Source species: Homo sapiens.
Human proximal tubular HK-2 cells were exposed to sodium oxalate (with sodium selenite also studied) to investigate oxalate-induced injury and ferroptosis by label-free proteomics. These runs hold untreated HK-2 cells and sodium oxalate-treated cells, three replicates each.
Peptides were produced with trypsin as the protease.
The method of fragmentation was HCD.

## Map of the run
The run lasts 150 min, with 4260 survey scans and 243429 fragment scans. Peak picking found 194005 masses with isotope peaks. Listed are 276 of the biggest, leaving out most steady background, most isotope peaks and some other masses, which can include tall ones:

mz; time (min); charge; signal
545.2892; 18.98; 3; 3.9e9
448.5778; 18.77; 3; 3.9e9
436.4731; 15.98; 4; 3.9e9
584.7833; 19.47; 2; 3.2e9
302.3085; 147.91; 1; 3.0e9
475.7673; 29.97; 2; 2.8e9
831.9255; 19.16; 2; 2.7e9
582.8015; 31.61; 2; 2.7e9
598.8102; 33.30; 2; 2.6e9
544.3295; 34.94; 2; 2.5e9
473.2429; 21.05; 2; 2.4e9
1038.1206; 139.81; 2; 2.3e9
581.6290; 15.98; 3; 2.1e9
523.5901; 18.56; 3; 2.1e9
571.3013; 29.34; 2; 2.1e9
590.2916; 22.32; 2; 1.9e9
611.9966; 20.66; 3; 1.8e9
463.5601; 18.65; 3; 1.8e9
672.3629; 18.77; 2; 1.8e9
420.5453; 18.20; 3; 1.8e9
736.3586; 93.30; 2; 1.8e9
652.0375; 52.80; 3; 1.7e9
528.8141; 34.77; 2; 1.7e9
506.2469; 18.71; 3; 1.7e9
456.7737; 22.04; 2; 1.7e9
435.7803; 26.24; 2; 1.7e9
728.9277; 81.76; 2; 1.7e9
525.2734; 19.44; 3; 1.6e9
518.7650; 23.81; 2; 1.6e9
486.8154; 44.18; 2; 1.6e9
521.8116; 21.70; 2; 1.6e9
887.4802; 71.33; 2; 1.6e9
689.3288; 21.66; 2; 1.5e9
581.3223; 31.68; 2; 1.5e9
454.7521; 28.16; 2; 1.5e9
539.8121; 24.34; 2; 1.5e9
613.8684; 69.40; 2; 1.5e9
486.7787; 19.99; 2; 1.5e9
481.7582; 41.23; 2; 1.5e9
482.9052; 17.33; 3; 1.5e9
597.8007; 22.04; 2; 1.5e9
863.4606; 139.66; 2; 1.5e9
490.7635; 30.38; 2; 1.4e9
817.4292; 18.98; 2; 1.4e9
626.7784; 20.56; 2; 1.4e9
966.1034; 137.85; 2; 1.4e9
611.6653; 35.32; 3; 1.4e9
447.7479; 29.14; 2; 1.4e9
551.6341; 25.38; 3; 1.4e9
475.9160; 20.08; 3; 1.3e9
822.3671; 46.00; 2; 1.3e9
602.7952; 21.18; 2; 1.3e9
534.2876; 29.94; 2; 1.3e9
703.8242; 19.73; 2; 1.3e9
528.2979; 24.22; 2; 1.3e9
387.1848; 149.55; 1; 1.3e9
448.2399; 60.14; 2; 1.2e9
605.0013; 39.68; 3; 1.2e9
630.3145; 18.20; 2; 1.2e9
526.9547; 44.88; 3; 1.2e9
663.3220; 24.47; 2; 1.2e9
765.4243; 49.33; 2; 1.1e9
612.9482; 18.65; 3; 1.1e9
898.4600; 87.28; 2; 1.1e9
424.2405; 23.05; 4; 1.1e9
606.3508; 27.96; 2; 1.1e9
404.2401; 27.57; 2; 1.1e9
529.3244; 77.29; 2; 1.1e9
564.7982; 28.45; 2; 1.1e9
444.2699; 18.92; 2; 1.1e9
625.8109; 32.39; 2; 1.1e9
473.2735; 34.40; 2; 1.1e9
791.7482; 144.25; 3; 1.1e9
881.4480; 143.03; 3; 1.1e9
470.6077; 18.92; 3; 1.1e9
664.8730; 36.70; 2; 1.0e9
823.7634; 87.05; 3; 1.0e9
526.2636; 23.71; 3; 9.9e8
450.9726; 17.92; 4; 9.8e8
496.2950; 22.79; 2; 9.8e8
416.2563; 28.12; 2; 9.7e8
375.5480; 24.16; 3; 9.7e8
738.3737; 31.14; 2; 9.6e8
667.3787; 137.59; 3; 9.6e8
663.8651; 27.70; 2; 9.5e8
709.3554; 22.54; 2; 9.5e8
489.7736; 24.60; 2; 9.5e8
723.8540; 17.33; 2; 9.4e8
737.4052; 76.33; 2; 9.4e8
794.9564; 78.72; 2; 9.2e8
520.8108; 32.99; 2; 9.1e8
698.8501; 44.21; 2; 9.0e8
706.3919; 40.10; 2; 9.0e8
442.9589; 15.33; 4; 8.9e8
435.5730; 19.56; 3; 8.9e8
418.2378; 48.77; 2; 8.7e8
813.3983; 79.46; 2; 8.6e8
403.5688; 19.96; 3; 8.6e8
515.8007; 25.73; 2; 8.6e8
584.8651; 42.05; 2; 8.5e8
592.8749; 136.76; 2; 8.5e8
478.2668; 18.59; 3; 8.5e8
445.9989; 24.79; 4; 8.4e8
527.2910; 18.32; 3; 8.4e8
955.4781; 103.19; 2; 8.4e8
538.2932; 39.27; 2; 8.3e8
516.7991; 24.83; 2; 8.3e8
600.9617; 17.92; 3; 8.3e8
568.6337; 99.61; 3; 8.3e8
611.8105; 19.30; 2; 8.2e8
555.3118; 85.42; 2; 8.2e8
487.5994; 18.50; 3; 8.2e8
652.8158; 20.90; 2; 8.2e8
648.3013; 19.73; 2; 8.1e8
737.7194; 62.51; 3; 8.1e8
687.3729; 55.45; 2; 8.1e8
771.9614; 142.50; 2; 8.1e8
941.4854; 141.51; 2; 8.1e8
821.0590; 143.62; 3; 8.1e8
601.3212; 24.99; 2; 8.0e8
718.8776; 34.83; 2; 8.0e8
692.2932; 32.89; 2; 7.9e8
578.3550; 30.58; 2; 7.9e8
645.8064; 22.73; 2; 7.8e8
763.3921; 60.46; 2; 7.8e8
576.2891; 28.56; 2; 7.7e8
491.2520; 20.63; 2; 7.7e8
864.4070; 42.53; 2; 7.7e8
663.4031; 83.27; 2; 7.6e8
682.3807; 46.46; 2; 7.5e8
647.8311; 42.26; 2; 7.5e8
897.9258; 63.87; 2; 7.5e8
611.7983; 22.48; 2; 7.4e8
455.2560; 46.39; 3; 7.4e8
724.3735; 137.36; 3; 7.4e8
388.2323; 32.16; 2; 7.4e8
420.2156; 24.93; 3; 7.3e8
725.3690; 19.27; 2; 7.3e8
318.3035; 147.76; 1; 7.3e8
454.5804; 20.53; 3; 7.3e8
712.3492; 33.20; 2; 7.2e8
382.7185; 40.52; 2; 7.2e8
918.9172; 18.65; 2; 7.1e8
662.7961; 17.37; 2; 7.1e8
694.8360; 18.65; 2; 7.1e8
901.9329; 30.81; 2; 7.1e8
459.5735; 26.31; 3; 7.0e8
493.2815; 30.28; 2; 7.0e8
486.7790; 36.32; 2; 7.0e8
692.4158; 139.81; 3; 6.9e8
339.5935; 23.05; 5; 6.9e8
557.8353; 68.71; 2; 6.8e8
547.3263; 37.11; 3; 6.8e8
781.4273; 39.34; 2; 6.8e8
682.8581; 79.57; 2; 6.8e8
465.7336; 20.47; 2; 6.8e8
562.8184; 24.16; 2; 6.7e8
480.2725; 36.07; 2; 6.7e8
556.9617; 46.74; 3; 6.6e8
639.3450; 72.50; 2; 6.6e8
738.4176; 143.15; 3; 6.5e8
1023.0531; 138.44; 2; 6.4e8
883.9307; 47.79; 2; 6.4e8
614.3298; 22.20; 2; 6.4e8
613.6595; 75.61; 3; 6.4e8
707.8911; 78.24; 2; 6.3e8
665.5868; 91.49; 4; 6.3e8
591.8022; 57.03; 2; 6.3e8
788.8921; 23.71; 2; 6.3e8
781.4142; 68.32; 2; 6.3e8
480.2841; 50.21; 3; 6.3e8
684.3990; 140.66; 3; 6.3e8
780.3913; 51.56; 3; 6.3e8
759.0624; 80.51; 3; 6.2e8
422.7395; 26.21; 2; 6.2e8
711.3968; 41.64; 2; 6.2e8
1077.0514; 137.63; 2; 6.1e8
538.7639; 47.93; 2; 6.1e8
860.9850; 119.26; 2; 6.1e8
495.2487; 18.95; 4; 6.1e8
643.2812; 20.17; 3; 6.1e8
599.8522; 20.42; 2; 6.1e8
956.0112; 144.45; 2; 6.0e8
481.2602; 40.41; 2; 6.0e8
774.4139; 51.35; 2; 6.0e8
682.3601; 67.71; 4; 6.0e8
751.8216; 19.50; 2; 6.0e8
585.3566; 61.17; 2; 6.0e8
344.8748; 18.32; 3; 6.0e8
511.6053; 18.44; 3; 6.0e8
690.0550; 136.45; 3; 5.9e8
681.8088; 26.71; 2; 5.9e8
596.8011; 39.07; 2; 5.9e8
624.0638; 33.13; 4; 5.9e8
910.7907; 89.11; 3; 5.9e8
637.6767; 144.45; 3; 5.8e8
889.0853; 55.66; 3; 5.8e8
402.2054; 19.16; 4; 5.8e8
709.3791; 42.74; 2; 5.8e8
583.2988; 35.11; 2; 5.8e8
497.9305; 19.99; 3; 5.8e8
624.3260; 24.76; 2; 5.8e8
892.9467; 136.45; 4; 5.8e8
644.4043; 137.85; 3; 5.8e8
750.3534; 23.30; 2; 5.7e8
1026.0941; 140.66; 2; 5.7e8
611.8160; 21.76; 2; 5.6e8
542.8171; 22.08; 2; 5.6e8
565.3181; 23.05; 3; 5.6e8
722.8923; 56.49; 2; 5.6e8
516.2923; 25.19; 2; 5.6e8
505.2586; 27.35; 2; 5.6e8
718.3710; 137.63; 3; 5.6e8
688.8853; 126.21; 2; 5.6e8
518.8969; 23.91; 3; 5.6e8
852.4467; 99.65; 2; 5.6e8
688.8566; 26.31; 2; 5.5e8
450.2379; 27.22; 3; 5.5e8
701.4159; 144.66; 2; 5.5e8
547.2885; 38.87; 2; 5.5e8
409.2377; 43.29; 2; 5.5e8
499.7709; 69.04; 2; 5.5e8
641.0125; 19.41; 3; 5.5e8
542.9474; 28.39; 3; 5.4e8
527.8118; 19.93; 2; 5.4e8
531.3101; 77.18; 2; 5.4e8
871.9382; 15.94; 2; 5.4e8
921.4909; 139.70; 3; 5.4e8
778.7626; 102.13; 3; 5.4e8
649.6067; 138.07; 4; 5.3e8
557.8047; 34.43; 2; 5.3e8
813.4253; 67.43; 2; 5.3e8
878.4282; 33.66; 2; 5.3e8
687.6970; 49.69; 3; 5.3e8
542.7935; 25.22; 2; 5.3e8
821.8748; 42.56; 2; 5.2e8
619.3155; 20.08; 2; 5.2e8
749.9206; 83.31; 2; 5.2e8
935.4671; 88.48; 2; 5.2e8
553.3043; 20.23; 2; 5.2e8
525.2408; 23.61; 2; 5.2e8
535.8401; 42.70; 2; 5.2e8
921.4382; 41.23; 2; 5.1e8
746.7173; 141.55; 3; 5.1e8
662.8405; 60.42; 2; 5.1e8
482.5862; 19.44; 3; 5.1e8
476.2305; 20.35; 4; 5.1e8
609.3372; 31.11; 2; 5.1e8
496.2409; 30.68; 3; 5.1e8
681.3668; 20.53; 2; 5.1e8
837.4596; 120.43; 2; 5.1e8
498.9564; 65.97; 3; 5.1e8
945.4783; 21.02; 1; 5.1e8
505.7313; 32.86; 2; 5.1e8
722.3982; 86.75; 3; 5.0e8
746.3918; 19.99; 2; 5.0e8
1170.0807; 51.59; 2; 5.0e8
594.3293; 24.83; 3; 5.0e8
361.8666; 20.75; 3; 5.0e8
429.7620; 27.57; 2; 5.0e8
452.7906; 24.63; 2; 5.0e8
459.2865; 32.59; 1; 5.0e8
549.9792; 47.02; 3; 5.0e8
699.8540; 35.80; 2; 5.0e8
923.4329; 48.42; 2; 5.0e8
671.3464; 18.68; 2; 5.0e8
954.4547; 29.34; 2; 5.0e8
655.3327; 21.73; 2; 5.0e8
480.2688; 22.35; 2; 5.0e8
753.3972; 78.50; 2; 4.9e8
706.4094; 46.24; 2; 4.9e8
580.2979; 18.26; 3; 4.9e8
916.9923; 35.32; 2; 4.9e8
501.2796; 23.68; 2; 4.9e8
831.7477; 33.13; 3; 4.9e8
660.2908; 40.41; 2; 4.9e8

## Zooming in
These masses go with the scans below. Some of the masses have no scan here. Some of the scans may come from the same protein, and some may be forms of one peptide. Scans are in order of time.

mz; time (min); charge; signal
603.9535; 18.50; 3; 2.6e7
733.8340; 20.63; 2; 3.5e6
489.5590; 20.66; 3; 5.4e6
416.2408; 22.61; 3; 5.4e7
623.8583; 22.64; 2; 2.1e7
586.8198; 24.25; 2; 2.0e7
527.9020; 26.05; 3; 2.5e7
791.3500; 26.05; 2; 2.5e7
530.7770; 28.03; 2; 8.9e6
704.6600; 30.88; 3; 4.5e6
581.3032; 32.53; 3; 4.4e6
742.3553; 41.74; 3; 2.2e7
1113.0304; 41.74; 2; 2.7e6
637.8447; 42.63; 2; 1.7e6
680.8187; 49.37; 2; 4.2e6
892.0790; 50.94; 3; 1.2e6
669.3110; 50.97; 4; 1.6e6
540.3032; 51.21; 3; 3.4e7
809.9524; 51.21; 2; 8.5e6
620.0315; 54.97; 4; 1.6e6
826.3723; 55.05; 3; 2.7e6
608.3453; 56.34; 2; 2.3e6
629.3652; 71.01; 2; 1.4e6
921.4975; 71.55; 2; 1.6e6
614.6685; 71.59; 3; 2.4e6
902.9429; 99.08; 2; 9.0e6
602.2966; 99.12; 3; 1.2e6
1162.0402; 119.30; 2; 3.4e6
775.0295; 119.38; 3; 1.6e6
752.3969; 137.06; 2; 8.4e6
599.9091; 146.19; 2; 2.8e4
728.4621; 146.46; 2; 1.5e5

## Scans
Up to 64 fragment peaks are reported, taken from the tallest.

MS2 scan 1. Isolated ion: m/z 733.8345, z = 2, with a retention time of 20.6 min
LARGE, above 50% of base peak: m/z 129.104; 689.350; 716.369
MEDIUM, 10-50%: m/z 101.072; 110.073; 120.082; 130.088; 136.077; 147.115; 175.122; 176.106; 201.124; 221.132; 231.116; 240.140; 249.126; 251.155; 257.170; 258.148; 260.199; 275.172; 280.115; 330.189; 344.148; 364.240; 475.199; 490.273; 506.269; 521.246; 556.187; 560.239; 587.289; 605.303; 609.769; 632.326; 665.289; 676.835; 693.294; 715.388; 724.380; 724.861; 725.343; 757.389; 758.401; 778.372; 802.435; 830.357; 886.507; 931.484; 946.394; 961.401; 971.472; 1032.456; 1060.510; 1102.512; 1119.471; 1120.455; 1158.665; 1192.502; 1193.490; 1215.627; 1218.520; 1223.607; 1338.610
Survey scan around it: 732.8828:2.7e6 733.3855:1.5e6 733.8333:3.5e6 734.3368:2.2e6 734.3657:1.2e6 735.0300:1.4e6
Proposed sequence: FTVSAMHGDMDQK
Certainty: 99%
Protein: Eukaryotic initiation factor 4A-I (EIF4A1, P60842)
Peaks accounted for: y(1)+ 147.12, y(2)+ 275.17, y(4)+ 521.25, y(6)+ 693.29, y(7)+ 830.36, y(8)+ 961.40, y(9)+ 1032.46, y(10)+ 1119.47, y(10)++ 560.24, y(11)+ 1218.52, y(11)++ 609.77, b(2)+ 249.13, b(5)+ 506.27, b(11)+ 1192.50, y(1)-H2O+ 129.10, y(1)-NH3+ 130.09, y(2)-NH3+ 258.15, b(2)-H2O+ 231.12, b(3)-H2O+ 330.19, a(2)+ 221.13, imm(Q) 101.07, imm(H) 110.07, imm(F) 120.08

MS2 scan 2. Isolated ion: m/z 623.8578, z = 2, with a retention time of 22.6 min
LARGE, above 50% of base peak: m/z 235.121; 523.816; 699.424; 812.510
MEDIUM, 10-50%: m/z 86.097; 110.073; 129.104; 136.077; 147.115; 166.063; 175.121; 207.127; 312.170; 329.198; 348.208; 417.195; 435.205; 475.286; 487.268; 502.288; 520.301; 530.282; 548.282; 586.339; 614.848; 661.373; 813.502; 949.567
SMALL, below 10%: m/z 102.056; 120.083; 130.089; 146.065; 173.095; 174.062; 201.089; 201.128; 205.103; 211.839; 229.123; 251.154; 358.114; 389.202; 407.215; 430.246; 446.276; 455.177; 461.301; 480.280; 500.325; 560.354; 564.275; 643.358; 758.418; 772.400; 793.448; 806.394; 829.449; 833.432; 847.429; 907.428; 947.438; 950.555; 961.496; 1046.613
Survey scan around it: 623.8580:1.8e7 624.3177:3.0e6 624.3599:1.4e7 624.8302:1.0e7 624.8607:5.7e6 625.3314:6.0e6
Proposed sequence: EAPHIIVGTPGR
Certainty: 99%
Protein: Eukaryotic initiation factor 4A-I (EIF4A1, P60842)
Peaks accounted for: y(1)+ 175.12, y(3)+ 329.20, y(4)+ 430.25, y(5)+ 487.27, y(6)+ 586.34, y(7)+ 699.42, y(8)+ 812.51, y(9)+ 949.57, y(9)++ 475.29, y(10)+ 1046.61, y(10)++ 523.82, b(2)+ 201.09, b(4)+ 435.21, b(5)+ 548.28, b(6)+ 661.37, y(3)-NH3+ 312.17, b(4)-H2O+ 417.20, b(5)-H2O+ 530.28, b(6)-H2O+ 643.36, a(1)+ 102.06, a(2)+ 173.10, prec-H2O++ 614.85, internal PH-CO 207.13, internal PH 235.12, internal HI 251.15, internal PHI 348.21, imm(L/I) 86.10, imm(H) 110.07

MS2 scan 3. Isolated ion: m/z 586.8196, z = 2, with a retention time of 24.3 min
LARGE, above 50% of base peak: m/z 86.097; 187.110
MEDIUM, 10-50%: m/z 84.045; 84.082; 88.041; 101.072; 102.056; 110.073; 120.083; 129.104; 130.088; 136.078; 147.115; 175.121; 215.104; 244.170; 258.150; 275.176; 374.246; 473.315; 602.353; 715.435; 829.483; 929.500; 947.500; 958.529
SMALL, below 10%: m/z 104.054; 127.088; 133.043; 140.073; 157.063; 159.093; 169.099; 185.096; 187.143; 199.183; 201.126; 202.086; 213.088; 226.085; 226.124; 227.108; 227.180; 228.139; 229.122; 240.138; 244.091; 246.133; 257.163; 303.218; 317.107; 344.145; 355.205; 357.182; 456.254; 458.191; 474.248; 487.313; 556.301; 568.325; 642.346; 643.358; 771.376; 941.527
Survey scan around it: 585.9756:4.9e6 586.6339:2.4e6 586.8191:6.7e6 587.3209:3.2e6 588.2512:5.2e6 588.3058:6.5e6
Proposed sequence: DVENIEVVQK
Certainty: 99%
Protein: Leucine-rich PPR motif-containing protein, mitochondrial (LRPPRC, P42704)
Peaks accounted for: y(1)+ 147.12, y(2)+ 275.18, y(3)+ 374.25, y(4)+ 473.32, y(5)+ 602.35, y(6)+ 715.44, y(7)+ 829.48, y(8)+ 958.53, b(2)+ 215.10, b(3)+ 344.15, b(4)+ 458.19, y(1)-H2O+ 129.10, y(1)-NH3+ 130.09, y(2)-H2O+ 257.16, y(2)-NH3+ 258.15, a(1)+ 88.04, a(2)+ 187.11, internal VE-CO 201.13, internal VE 229.12, internal ENI 357.18, imm(E-H2O) 84.05, imm(K-NH3) 84.08, imm(L/I) 86.10, imm(Q) 101.07, imm(E) 102.06

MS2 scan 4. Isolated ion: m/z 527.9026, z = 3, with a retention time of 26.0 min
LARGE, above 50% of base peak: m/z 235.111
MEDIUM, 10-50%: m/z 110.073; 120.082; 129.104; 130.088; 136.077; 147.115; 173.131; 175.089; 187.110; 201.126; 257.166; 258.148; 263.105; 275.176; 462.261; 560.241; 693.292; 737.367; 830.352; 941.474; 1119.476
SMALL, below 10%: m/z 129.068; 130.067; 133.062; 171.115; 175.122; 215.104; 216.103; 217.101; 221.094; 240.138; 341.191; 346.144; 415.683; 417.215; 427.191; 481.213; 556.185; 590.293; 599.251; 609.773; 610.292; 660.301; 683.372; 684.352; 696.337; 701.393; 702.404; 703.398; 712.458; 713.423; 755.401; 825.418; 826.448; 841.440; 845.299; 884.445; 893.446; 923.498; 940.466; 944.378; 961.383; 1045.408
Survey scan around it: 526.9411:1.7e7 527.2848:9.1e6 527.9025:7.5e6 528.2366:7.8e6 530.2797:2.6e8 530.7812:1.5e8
Against scan 1, the neutral mass is about 115.03 Da heavier. The peaks in common include that scan's y(1)+, y(2)+, y(6)+, y(7)+, y(10)+, y(10)++ and y(11)++.
Proposed sequence: DFTVSAMHGDMDQK
Certainty: 99%
Protein: Eukaryotic initiation factor 4A-I (EIF4A1, P60842)
Peaks accounted for: y(1)+ 147.12, y(2)+ 275.18, y(6)+ 693.29, y(7)+ 830.35, y(7)++ 415.68, y(10)+ 1119.48, y(10)++ 560.24, y(11)++ 609.77, y(12)++ 660.30, b(2)+ 263.11, y(1)-H2O+ 129.10, y(1)-NH3+ 130.09, y(2)-H2O+ 257.17, y(2)-NH3+ 258.15, y(8)-NH3+ 944.38, b(3)-H2O+ 346.14, a(2)+ 235.11, internal TV-CO 173.13, internal VS 187.11, internal TV 201.13, imm(H) 110.07, imm(F) 120.08

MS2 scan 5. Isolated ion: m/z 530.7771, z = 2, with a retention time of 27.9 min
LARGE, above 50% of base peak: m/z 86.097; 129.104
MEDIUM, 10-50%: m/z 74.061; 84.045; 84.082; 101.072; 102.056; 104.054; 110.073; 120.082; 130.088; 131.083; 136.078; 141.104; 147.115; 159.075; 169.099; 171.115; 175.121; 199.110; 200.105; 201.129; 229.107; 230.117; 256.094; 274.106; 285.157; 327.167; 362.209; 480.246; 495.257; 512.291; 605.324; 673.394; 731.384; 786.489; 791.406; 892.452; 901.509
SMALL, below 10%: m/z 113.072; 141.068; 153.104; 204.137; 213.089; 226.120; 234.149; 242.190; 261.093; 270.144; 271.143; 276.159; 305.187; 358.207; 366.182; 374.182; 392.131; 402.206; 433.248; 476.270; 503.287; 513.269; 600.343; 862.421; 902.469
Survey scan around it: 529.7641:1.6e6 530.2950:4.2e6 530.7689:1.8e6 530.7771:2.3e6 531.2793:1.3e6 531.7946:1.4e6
Proposed sequence: APTWEELSK
Certainty: 99%
Protein: Thioredoxin domain-containing protein 5 (TXNDC5, Q8NBS9)
Peaks accounted for: y(1)+ 147.12, y(2)+ 234.15, y(4)+ 476.27, y(5)+ 605.32, y(6)+ 791.41, y(7)+ 892.45, y(8)++ 495.26, b(2)+ 169.10, b(3)+ 270.14, y(1)-H2O+ 129.10, y(1)-NH3+ 130.09, a(2)+ 141.10, imm(T) 74.06, imm(E-H2O) 84.05, imm(K-NH3) 84.08, imm(L/I) 86.10, imm(E) 102.06

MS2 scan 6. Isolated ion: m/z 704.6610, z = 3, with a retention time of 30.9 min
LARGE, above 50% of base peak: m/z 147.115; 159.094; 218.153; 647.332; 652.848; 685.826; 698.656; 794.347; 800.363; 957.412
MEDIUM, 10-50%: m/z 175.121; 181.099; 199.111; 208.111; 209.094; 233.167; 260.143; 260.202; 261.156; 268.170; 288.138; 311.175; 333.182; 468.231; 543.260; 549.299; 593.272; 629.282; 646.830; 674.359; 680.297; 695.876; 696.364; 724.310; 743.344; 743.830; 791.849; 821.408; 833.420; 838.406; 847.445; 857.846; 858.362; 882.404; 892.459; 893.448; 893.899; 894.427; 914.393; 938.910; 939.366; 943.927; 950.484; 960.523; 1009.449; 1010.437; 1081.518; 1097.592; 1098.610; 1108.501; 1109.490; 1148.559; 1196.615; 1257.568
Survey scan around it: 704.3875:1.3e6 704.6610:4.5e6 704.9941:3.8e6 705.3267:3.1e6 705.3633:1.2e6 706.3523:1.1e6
Proposed sequence: QPTWNDLGDKYNSMEDAK
Certainty: 99%
Protein: Thioredoxin domain-containing protein 5 (TXNDC5, Q8NBS9)
Peaks accounted for: y(1)+ 147.12, y(2)+ 218.15, y(3)+ 333.18, y(5)+ 593.27, y(6)+ 680.30, y(7)+ 794.35, y(8)+ 957.41, y(9)++ 543.26, y(11)+ 1257.57, y(11)++ 629.28, y(12)++ 685.83, y(13)++ 743.34, y(14)++ 800.36, y(16)++ 943.93, y(5)-H2O++ 288.14, y(14)-NH3++ 791.85, b(2)-H2O+ 208.11, b(2)-NH3+ 209.09, b(6)-H2O+ 724.31, b(8)-H2O+ 894.43, b(9)-H2O+ 1009.45, b(9)-NH3+ 1010.44, b(16)-H2O++ 938.91, prec-H2O+++ 698.66, internal PT-H2O 181.10, internal PT 199.11, imm(W) 159.09

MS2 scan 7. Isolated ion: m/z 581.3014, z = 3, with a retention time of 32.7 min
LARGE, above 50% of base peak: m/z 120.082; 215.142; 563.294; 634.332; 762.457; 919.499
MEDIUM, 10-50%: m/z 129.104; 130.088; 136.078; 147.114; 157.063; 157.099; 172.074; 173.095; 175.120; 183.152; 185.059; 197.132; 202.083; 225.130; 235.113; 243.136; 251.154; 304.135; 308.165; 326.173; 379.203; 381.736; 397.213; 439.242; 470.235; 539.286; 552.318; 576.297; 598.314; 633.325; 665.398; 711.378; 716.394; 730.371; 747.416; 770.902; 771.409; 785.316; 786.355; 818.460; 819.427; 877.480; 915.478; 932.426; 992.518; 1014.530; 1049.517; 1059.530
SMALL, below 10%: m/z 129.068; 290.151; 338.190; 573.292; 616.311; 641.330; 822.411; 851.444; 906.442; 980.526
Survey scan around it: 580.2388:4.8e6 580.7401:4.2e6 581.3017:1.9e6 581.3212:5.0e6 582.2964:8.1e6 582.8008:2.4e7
Proposed sequence: SNFELHVAQGDHFIK
Certainty: 75%
Other contenders: something unlisted (confidence 25%)
Protein: Thioredoxin domain-containing protein 5 (TXNDC5, Q8NBS9), if the peptide is right
Peaks accounted for: y(1)+ 147.11, y(8)+ 915.48, y(9)+ 1014.53, y(10)++ 576.30, y(13)++ 770.90, b(2)+ 202.08, y(1)-H2O+ 129.10, y(1)-NH3+ 130.09, y(5)-H2O+ 641.33, b(2)-NH3+ 185.06, imm(F) 120.08, y(13)++ isotope 771.41

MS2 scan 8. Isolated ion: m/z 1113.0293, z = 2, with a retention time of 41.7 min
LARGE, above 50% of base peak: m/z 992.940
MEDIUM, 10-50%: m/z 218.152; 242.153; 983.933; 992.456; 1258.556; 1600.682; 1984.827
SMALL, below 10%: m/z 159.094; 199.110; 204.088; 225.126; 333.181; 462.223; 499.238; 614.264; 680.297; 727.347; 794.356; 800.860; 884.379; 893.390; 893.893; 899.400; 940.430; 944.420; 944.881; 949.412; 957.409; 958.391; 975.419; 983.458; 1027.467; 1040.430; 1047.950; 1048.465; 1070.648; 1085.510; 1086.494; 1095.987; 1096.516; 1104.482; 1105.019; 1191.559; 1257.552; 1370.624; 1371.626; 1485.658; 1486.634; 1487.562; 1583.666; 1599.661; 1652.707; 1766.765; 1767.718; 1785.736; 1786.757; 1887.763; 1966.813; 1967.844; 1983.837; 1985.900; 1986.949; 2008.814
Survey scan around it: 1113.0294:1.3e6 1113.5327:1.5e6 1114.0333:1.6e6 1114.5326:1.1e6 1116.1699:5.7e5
Relative to scan 6, this peptide measures about 113.08 Da heavier. The peaks in common include scan 6's y(2)+, y(3)+, y(6)+, y(7)+, y(8)+ and y(11)+.
Proposed sequence: LQPTWNDLGDKYNSMEDAK
Certainty: 99%
Protein: Thioredoxin domain-containing protein 5 (TXNDC5, Q8NBS9)
Peaks accounted for: y(2)+ 218.15, y(3)+ 333.18, y(4)+ 462.22, y(6)+ 680.30, y(7)+ 794.36, y(8)+ 957.41, y(9)+ 1085.51, y(11)+ 1257.55, y(12)+ 1370.62, y(13)+ 1485.66, y(15)++ 893.39, y(17)+ 1983.84, y(17)++ 992.46, b(2)+ 242.15, y(15)-H2O++ 884.38, y(17)-NH3+ 1966.81, y(17)-H2O++ 983.46, y(17)-NH3++ 983.93, y(18)-NH3++ 1047.95, b(2)-NH3+ 225.13, prec-NH3++ 1104.48, internal PTWND 614.26, internal PTWNDL 727.35, imm(W) 159.09, y(11)+ isotope 1258.56, y(12)+ isotope 1371.63

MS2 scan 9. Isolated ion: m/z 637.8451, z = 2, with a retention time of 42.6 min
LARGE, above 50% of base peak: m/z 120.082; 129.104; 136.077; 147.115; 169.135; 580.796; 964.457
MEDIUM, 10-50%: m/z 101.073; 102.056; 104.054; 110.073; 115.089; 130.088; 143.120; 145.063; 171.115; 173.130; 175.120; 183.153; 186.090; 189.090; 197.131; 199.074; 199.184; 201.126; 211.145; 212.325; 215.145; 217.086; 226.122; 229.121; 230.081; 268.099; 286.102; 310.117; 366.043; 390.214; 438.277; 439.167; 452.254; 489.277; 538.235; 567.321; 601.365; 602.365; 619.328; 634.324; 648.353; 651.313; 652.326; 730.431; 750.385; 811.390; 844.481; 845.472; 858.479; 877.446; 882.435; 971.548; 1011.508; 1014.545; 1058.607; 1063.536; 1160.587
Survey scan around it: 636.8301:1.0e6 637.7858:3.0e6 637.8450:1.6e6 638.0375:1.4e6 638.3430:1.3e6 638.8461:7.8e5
Proposed sequence: DTSLQQLVSQR
Certainty: 99%
Protein: Deoxynucleotidyltransferase terminal-interacting protein 2 (DNTTIP2, Q5QJE6)
Peaks accounted for: y(1)+ 175.12, y(3)+ 390.21, y(4)+ 489.28, y(5)+ 602.37, y(6)+ 730.43, y(7)+ 858.48, y(8)+ 971.55, y(9)+ 1058.61, b(2)+ 217.09, b(2)-H2O+ 199.07, b(3)-H2O+ 286.10, a(2)+ 189.09, imm(Q) 101.07

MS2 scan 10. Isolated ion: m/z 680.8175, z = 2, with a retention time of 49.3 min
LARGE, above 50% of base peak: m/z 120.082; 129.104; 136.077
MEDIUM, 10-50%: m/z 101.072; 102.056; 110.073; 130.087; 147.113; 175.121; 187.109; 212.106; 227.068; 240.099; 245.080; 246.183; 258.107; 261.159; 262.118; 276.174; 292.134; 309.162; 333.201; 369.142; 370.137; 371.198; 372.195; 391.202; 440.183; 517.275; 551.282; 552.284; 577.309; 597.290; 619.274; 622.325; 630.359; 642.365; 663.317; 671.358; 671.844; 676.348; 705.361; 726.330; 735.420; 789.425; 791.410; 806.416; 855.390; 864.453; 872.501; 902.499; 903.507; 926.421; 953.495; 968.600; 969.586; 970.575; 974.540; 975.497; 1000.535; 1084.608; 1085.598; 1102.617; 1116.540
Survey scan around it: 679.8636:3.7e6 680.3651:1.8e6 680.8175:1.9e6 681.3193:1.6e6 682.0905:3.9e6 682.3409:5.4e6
Proposed sequence: EDYFTQAMEVK
Certainty: 99%
Protein: Leucine-rich PPR motif-containing protein, mitochondrial (LRPPRC, P42704)
Peaks accounted for: y(1)+ 147.11, y(2)+ 246.18, y(5)+ 577.31, y(6)+ 705.36, y(7)+ 806.42, y(8)+ 953.50, y(9)+ 1116.54, b(2)+ 245.08, y(1)-H2O+ 129.10, y(1)-NH3+ 130.09, b(2)-H2O+ 227.07, a(1)+ 102.06, imm(Q) 101.07, imm(F) 120.08, imm(Y) 136.08

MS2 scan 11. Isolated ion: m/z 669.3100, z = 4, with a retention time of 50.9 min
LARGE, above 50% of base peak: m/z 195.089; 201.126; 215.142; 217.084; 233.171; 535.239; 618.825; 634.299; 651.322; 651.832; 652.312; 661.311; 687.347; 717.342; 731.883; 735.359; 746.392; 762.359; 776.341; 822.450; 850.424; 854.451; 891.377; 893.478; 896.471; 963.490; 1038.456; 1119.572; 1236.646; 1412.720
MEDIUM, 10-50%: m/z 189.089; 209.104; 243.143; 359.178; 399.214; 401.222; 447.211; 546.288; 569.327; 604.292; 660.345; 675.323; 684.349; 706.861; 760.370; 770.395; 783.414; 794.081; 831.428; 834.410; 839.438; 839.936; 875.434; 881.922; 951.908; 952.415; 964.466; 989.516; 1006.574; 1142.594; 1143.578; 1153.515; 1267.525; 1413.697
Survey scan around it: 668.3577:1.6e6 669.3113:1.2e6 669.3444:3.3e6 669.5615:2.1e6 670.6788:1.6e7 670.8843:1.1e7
Proposed sequence: SLSEINKPNFYNNDFDDDFSHR
Certainty: 60%
Other contenders: something unlisted (confidence 40%)
Protein: Deoxynucleotidyltransferase terminal-interacting protein 2 (DNTTIP2, Q5QJE6), if the peptide is right
Peaks accounted for: y(3)+ 399.21, y(4)+ 546.29, y(5)+ 661.31, y(6)+ 776.34, y(7)+ 891.38, y(15)++ 951.91, b(2)+ 201.13, y(15)++ isotope 952.42

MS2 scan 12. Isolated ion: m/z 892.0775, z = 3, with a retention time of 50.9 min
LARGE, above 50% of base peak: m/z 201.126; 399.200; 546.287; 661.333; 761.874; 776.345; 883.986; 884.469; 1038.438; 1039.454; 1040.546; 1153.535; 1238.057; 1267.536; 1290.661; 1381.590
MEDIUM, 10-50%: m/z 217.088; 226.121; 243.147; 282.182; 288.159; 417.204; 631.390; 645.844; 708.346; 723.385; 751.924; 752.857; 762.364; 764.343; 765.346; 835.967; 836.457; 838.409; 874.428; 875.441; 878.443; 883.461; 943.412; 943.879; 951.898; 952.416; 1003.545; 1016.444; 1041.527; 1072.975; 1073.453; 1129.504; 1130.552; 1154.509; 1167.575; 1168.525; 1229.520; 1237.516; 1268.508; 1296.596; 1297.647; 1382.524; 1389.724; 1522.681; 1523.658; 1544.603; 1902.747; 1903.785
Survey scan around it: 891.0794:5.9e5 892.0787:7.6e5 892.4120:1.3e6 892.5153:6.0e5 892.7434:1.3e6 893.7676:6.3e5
Proposed sequence: SLSEINKPNFYNNDFDDDFSHR
Certainty: 90%
Protein: Deoxynucleotidyltransferase terminal-interacting protein 2 (DNTTIP2, Q5QJE6)
Peaks accounted for: y(4)+ 546.29, y(6)+ 776.35, y(8)+ 1038.44, y(10)+ 1267.54, y(12)+ 1544.60, y(15)+ 1902.75, y(15)++ 951.90, y(17)++ 1072.98, y(18)++ 1129.50, y(20)++ 1237.52, b(2)+ 201.13, b(3)+ 288.16, b(4)+ 417.20, b(4)-H2O+ 399.20, b(13)-NH3++ 752.86

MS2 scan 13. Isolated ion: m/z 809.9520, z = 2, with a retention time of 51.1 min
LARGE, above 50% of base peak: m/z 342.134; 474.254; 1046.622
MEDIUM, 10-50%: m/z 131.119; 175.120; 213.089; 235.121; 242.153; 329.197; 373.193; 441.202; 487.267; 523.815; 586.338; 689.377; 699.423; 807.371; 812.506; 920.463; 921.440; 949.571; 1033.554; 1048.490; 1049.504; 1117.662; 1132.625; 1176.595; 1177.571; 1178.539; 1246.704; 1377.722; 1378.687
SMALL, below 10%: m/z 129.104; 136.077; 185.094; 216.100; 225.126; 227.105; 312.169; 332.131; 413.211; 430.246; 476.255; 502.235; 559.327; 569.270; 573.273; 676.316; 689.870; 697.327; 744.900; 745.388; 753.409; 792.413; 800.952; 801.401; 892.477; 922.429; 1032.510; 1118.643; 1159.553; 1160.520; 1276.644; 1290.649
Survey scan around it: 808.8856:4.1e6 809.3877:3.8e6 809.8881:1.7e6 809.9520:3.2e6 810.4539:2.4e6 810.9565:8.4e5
Against scan 2, the neutral mass is about 372.19 Da heavier. Shared peaks include scan 2's y(4)+, y(5)+, y(6)+, y(7)+, y(8)+, y(9)+, y(10)+ and y(10)++. Shifted by that mass: scan 2's b(2)+ to 573.27 (b(5)+ here), b(5)+ to 920.46 (b(8)+ here), b(6)+ to 1033.55 (b(9)+ here).
Proposed sequence: LQMEAPHIIVGTPGR
Certainty: 99%
Protein: Eukaryotic initiation factor 4A-I (EIF4A1, P60842)
Peaks accounted for: y(1)+ 175.12, y(3)+ 329.20, y(4)+ 430.25, y(5)+ 487.27, y(6)+ 586.34, y(7)+ 699.42, y(8)+ 812.51, y(9)+ 949.57, y(10)+ 1046.62, y(10)++ 523.82, y(11)+ 1117.66, y(11)++ 559.33, y(12)+ 1246.70, y(13)+ 1377.72, y(13)++ 689.38, y(14)++ 753.41, b(2)+ 242.15, b(3)+ 373.19, b(4)+ 502.24, b(5)+ 573.27, b(8)+ 920.46, b(9)+ 1033.55, b(10)+ 1132.63, y(3)-NH3+ 312.17, y(4)-NH3+ 413.21, y(14)-NH3++ 744.90, b(2)-NH3+ 225.13, a(8)+ 892.48, prec-H2O++ 800.95, internal PH 235.12, internal MEA 332.13

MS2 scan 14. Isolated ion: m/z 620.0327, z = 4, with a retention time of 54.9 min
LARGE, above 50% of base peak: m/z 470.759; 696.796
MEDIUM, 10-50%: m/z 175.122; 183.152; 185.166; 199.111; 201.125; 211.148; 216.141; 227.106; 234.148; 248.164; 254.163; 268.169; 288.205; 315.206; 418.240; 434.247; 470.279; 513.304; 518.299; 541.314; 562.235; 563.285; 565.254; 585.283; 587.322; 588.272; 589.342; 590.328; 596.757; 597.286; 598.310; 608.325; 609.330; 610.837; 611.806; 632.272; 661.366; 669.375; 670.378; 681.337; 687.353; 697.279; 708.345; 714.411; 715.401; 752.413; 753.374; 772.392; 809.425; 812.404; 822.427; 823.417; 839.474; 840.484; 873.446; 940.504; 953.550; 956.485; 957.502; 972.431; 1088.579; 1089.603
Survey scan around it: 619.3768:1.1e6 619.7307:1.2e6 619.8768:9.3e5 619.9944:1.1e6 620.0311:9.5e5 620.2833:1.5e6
Proposed sequence: DGSPAHPHFMDAELC[Carbamidomethyl]SQYWTK
Certainty: 90%
Protein: Mitochondrial genome maintenance exonuclease 1 (MGME1, Q9BQP7)
Peaks accounted for: y(2)+ 248.16, y(3)+ 434.25, y(6)+ 812.40, y(7)+ 972.43, b(6)+ 565.25, b(11)++ 596.76, b(12)++ 632.27, b(13)++ 696.80, y(5)-NH3+ 708.35

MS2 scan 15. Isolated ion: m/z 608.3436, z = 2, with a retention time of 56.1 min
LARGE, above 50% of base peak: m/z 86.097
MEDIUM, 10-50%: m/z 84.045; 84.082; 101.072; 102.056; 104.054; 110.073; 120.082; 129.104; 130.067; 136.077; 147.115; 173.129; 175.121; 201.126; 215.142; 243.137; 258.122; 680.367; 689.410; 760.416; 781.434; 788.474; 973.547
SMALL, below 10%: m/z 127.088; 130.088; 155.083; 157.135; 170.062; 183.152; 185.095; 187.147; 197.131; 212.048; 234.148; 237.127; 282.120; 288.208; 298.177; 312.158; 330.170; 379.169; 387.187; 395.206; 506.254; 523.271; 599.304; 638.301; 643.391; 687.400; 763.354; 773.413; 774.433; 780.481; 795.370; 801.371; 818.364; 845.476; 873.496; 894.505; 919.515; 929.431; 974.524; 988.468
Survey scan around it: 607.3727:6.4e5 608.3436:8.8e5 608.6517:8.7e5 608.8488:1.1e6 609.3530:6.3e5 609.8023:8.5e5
Proposed sequence: LESLDQLELR
Certainty: 70%
Other contenders: something unlisted (confidence 30%)
Protein: BAG family molecular chaperone regulator 2 (BAG2, O95816), if the peptide is right
Peaks accounted for: y(1)+ 175.12, y(2)+ 288.21, y(8)+ 973.55, b(2)+ 243.14, b(3)+ 330.17, b(3)-H2O+ 312.16, a(2)+ 215.14, imm(E-H2O) 84.05, imm(L/I) 86.10, imm(Q) 101.07, imm(E) 102.06

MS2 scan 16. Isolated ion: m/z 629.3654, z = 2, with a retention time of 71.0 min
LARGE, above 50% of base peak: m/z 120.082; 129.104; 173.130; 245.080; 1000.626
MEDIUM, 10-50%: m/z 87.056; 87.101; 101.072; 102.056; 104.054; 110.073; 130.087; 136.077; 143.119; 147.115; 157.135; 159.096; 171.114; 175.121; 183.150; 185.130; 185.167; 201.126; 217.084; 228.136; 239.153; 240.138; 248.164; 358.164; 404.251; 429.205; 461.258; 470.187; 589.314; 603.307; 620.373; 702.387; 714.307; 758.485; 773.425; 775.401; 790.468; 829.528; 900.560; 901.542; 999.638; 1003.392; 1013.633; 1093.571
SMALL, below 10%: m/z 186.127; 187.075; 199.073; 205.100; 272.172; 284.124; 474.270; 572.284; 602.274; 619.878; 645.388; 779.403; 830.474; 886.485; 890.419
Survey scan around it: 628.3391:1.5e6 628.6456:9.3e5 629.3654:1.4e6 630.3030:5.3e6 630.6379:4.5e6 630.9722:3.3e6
Proposed sequence: DELAALQITGVK
Certainty: 99%
Protein: Estradiol 17-beta-dehydrogenase 11 (HSD17B11, Q8NBQ5)
Peaks accounted for: y(1)+ 147.12, y(4)+ 404.25, y(6)+ 645.39, y(7)+ 758.49, y(8)+ 829.53, y(9)+ 900.56, y(10)+ 1013.63, b(2)+ 245.08, b(3)+ 358.16, b(4)+ 429.21, y(1)-H2O+ 129.10, y(1)-NH3+ 130.09, b(11)-H2O+ 1093.57, a(2)+ 217.08, imm(Q) 101.07, imm(E) 102.06

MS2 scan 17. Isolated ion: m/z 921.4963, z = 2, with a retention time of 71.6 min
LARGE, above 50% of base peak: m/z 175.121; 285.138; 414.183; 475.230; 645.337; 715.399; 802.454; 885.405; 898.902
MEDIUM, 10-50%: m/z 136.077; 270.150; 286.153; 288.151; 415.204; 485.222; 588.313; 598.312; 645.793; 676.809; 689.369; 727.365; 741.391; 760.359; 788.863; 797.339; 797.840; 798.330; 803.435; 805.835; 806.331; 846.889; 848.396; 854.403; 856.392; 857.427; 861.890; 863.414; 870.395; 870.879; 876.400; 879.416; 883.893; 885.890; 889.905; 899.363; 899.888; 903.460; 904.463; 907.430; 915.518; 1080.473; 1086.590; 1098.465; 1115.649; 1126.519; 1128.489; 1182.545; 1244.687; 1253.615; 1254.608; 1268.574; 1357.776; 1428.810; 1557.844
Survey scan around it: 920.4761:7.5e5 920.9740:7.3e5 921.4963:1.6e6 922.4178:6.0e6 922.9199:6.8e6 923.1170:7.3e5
Proposed sequence: FHEALESILSPQETLK
Certainty: 90%
Protein: Mitochondrial genome maintenance exonuclease 1 (MGME1, Q9BQP7)
Peaks accounted for: y(6)+ 715.40, y(7)+ 802.45, y(8)+ 915.52, y(10)+ 1115.65, y(11)+ 1244.69, y(12)+ 1357.78, y(13)+ 1428.81, y(14)+ 1557.84, b(2)+ 285.14, b(3)+ 414.18, b(4)+ 485.22, b(5)+ 598.31

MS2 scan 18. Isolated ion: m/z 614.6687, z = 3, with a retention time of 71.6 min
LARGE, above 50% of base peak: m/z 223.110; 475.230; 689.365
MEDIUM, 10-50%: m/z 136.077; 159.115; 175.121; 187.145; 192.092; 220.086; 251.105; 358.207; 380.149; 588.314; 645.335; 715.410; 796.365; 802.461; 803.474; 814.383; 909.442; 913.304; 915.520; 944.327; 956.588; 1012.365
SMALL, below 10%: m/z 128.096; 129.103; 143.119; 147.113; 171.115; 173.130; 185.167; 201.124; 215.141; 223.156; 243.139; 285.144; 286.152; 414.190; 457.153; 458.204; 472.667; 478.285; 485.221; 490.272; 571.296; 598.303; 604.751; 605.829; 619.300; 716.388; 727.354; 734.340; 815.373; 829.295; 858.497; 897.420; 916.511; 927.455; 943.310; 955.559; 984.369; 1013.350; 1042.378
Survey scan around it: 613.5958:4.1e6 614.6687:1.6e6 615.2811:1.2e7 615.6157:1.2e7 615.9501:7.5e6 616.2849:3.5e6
The same neutral mass as scan 17, in a different charge state and at about the same time. Recurring here: that scan's b(2)+, b(3)+, b(4)+, b(5)+, y(6)+ and y(8)+.
Proposed sequence: FHEALESILSPQETLK
Certainty: 90%
Protein: Mitochondrial genome maintenance exonuclease 1 (MGME1, Q9BQP7)
Peaks accounted for: y(1)+ 147.11, y(6)+ 715.41, y(6)++ 358.21, y(8)+ 915.52, b(2)+ 285.14, b(3)+ 414.19, b(4)+ 485.22, b(5)+ 598.30, b(6)+ 727.35, b(7)+ 814.38, b(8)+ 927.46, y(1)-H2O+ 129.10, b(7)-H2O+ 796.37, b(8)-H2O+ 909.44

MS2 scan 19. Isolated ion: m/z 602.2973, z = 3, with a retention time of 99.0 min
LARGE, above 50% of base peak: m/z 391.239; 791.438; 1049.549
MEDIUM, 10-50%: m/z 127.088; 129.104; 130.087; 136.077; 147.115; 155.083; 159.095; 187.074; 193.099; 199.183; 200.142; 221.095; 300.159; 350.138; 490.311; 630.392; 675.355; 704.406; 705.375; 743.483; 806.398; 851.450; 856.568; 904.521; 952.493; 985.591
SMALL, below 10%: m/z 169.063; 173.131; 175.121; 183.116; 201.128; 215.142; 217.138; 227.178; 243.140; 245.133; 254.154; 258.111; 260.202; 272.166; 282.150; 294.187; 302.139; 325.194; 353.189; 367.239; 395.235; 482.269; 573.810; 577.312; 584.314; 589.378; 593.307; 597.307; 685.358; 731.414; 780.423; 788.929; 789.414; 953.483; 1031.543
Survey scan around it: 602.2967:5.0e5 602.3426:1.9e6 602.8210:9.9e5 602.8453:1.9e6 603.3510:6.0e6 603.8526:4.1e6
Compared with scan 10, this peptide measures about 444.25 Da heavier. Recurring here: scan 10's y(1)+, y(5)+, y(6)+ and y(8)+.
Proposed sequence: LLMSEDYFTQAMEVK
Certainty: 90%
Protein: Leucine-rich PPR motif-containing protein, mitochondrial (LRPPRC, P42704)
Peaks accounted for: y(1)+ 147.12, y(5)+ 577.31, y(6)+ 705.38, y(6)++ 353.19, y(8)+ 953.48, b(2)+ 227.18, y(1)-H2O+ 129.10, y(1)-NH3+ 130.09, a(2)+ 199.18, imm(Y) 136.08

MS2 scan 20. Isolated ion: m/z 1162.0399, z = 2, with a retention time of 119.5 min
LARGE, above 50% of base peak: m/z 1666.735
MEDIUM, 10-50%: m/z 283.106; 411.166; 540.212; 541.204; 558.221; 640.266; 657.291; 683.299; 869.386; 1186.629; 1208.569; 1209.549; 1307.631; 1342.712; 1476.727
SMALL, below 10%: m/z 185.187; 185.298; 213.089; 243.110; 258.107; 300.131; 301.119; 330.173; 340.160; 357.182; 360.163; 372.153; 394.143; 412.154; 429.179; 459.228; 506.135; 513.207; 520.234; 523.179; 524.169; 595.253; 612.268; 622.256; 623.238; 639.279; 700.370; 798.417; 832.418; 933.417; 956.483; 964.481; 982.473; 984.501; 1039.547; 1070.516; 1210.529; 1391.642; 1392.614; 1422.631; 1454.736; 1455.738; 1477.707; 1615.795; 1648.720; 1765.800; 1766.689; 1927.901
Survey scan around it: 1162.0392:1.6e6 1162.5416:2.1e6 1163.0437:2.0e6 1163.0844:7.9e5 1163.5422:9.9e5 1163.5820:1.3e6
Proposed sequence: EGNQEVPFDVPELWYEDEK
Certainty: 99%
Protein: Leucine-rich PPR motif-containing protein, mitochondrial (LRPPRC, P42704)
Peaks accounted for: y(4)+ 520.23, y(5)+ 683.30, y(6)+ 869.39, y(7)+ 982.47, y(9)+ 1208.57, y(10)+ 1307.63, y(11)+ 1422.63, y(13)+ 1666.74, b(3)+ 301.12, b(4)+ 429.18, b(5)+ 558.22, b(6)+ 657.29, b(3)-H2O+ 283.11, b(4)-H2O+ 411.17, b(4)-NH3+ 412.15, b(5)-H2O+ 540.21, b(5)-NH3+ 541.20, b(6)-H2O+ 639.28, b(6)-NH3+ 640.27, internal NQ 243.11, internal GNQ 300.13, internal QEV 357.18, internal NQE 372.15, internal VPFD 459.23

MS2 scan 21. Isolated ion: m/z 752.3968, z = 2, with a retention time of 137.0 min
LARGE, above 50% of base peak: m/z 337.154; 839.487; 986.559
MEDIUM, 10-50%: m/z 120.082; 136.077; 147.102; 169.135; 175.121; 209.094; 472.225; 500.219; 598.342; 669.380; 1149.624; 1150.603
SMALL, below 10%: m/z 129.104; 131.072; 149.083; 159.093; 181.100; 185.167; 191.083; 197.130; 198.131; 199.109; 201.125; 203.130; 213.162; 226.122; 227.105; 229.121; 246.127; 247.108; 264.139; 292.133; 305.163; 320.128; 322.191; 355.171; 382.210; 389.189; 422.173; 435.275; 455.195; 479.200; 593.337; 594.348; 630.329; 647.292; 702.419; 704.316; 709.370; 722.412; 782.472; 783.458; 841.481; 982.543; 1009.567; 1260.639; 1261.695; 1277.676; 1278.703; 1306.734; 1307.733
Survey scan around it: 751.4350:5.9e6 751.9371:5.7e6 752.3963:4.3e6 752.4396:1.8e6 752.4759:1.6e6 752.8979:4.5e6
Proposed sequence: EPQYFGLAYLFR
Certainty: 99%
Protein: Leucine-rich PPR motif-containing protein, mitochondrial (LRPPRC, P42704)
Peaks accounted for: y(1)+ 175.12, y(2)+ 322.19, y(3)+ 435.28, y(4)+ 598.34, y(5)+ 669.38, y(6)+ 782.47, y(7)+ 839.49, y(8)+ 986.56, y(9)+ 1149.62, y(10)+ 1277.68, b(2)+ 227.11, y(2)-NH3+ 305.16, b(2)-H2O+ 209.09, b(3)-H2O+ 337.15, b(4)-H2O+ 500.22, b(5)-H2O+ 647.29, b(6)-H2O+ 704.32, a(2)+ 199.11, internal PQ 226.12, internal QY-CO 264.14, internal QY 292.13, internal PQY 389.19, imm(F) 120.08, imm(Y) 136.08

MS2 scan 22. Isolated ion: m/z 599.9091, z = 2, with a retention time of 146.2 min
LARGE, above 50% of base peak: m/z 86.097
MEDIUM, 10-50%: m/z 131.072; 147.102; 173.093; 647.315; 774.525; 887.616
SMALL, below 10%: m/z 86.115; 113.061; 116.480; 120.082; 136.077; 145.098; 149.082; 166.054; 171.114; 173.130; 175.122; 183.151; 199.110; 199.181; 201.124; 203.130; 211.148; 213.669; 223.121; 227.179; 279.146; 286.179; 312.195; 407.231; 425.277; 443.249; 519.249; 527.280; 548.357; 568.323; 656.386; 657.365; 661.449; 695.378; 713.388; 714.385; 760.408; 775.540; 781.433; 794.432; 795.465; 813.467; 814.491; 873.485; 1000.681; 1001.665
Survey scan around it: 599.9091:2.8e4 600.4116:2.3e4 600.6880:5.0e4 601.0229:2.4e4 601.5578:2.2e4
Proposed sequence: TPILLLFLLR
Certainty: 99%
Protein: Leucine-rich PPR motif-containing protein, mitochondrial (LRPPRC, P42704)
Peaks accounted for: y(1)+ 175.12, y(4)+ 548.36, y(5)+ 661.45, y(6)+ 774.53, y(7)+ 887.62, y(8)+ 1000.68, b(2)+ 199.11, b(3)+ 312.20, b(4)+ 425.28, a(2)+ 171.11, internal PI-CO 183.15, internal IL-CO 199.18, internal PI 211.15, internal IL 227.18, imm(L/I) 86.10, imm(F) 120.08

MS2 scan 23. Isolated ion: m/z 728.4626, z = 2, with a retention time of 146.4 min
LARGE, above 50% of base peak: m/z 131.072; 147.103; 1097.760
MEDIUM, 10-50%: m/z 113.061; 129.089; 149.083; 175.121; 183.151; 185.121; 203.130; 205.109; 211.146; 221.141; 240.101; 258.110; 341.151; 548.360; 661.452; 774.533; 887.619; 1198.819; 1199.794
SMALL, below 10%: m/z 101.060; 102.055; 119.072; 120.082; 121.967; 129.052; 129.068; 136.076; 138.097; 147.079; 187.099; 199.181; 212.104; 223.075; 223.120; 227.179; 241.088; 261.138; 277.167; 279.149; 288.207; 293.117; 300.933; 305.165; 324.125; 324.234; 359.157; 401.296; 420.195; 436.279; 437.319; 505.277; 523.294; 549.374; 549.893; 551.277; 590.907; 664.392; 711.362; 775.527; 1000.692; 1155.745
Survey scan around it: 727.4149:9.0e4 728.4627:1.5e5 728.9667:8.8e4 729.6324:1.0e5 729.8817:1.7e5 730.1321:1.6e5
Relative to scan 22, the neutral mass is about 257.11 Da heavier. The peaks in common include scan 22's y(1)+, y(4)+, y(5)+, y(6)+, y(7)+ and y(8)+.
Proposed sequence: EQTPILLLFLLR
Certainty: 99%
Protein: Leucine-rich PPR motif-containing protein, mitochondrial (LRPPRC, P42704)
Peaks accounted for: y(1)+ 175.12, y(2)+ 288.21, y(3)+ 401.30, y(4)+ 548.36, y(5)+ 661.45, y(6)+ 774.53, y(7)+ 887.62, y(8)+ 1000.69, y(9)+ 1097.76, y(9)++ 549.37, y(10)+ 1198.82, b(2)+ 258.11, b(3)+ 359.16, y(10)-H2O++ 590.91, b(2)-H2O+ 240.10, b(2)-NH3+ 241.09, b(3)-H2O+ 341.15, b(5)-H2O+ 551.28, a(1)+ 102.06, internal PIL 324.23, internal PILL 437.32, imm(F) 120.08

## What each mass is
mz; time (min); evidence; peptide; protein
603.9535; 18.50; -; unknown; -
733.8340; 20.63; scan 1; FTVSAMHGDMDQK; EIF4A1
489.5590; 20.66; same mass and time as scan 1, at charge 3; FTVSAMHGDMDQK; EIF4A1
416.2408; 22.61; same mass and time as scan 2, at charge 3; EAPHIIVGTPGR; EIF4A1
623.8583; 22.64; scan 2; EAPHIIVGTPGR; EIF4A1
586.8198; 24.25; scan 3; DVENIEVVQK; LRPPRC
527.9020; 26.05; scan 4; DFTVSAMHGDMDQK; EIF4A1
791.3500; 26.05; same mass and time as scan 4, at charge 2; DFTVSAMHGDMDQK; EIF4A1
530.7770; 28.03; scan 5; APTWEELSK; TXNDC5
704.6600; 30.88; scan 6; QPTWNDLGDKYNSMEDAK; TXNDC5
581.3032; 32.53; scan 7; SNFELHVAQGDHFIK (uncertain); TXNDC5, if the peptide is right
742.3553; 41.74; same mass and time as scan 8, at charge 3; LQPTWNDLGDKYNSMEDAK; TXNDC5
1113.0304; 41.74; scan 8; LQPTWNDLGDKYNSMEDAK; TXNDC5
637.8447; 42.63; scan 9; DTSLQQLVSQR; DNTTIP2
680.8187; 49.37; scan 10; EDYFTQAMEVK; LRPPRC
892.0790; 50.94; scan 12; SLSEINKPNFYNNDFDDDFSHR; DNTTIP2
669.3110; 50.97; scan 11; SLSEINKPNFYNNDFDDDFSHR (uncertain); DNTTIP2, if the peptide is right
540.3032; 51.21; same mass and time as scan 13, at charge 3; LQMEAPHIIVGTPGR; EIF4A1
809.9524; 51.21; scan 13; LQMEAPHIIVGTPGR; EIF4A1
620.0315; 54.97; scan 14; DGSPAHPHFMDAELC[Carbamidomethyl]SQYWTK; MGME1
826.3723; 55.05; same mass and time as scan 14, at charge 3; DGSPAHPHFMDAELC[Carbamidomethyl]SQYWTK; MGME1
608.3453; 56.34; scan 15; LESLDQLELR (uncertain); BAG2, if the peptide is right
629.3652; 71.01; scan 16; DELAALQITGVK; HSD17B11
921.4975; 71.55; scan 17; FHEALESILSPQETLK; MGME1
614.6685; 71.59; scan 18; FHEALESILSPQETLK; MGME1
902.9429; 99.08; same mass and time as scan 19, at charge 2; LLMSEDYFTQAMEVK; LRPPRC
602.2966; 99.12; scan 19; LLMSEDYFTQAMEVK; LRPPRC
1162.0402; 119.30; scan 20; EGNQEVPFDVPELWYEDEK; LRPPRC
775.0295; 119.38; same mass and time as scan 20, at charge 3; EGNQEVPFDVPELWYEDEK; LRPPRC
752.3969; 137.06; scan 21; EPQYFGLAYLFR; LRPPRC
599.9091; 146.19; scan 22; TPILLLFLLR; LRPPRC
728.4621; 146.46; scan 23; EQTPILLLFLLR; LRPPRC

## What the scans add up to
- Scans 1, 2, 4 and 13: 4 peptides of Eukaryotic initiation factor 4A-I (EIF4A1, P60842). These scans cover residues 147-161 and 296-309 of its 406 residues.
- Scans 3, 10, 19, 20, 21, 22 and 23: 7 peptides of Leucine-rich PPR motif-containing protein, mitochondrial (LRPPRC, P42704). These scans cover residues 1002-1020, 1076-1090, 1154-1163, 1212-1223 and 1282-1293 of its 1394 residues.
- Scans 5, 6 and 8: 3 peptides of Thioredoxin domain-containing protein 5 (TXNDC5, Q8NBS9). These scans cover residues 95-113 and 357-365 of its 432 residues. Scan 7 may belong here too.
- Scans 9 and 12: 2 peptides of Deoxynucleotidyltransferase terminal-interacting protein 2 (DNTTIP2, Q5QJE6). These scans cover residues 251-272 and 328-338 of its 756 residues. Scan 11 may belong here too.
- Scans 14, 17 and 18: 2 peptides of Mitochondrial genome maintenance exonuclease 1 (MGME1, Q9BQP7). These scans cover residues 179-194 and 300-320 of its 344 residues.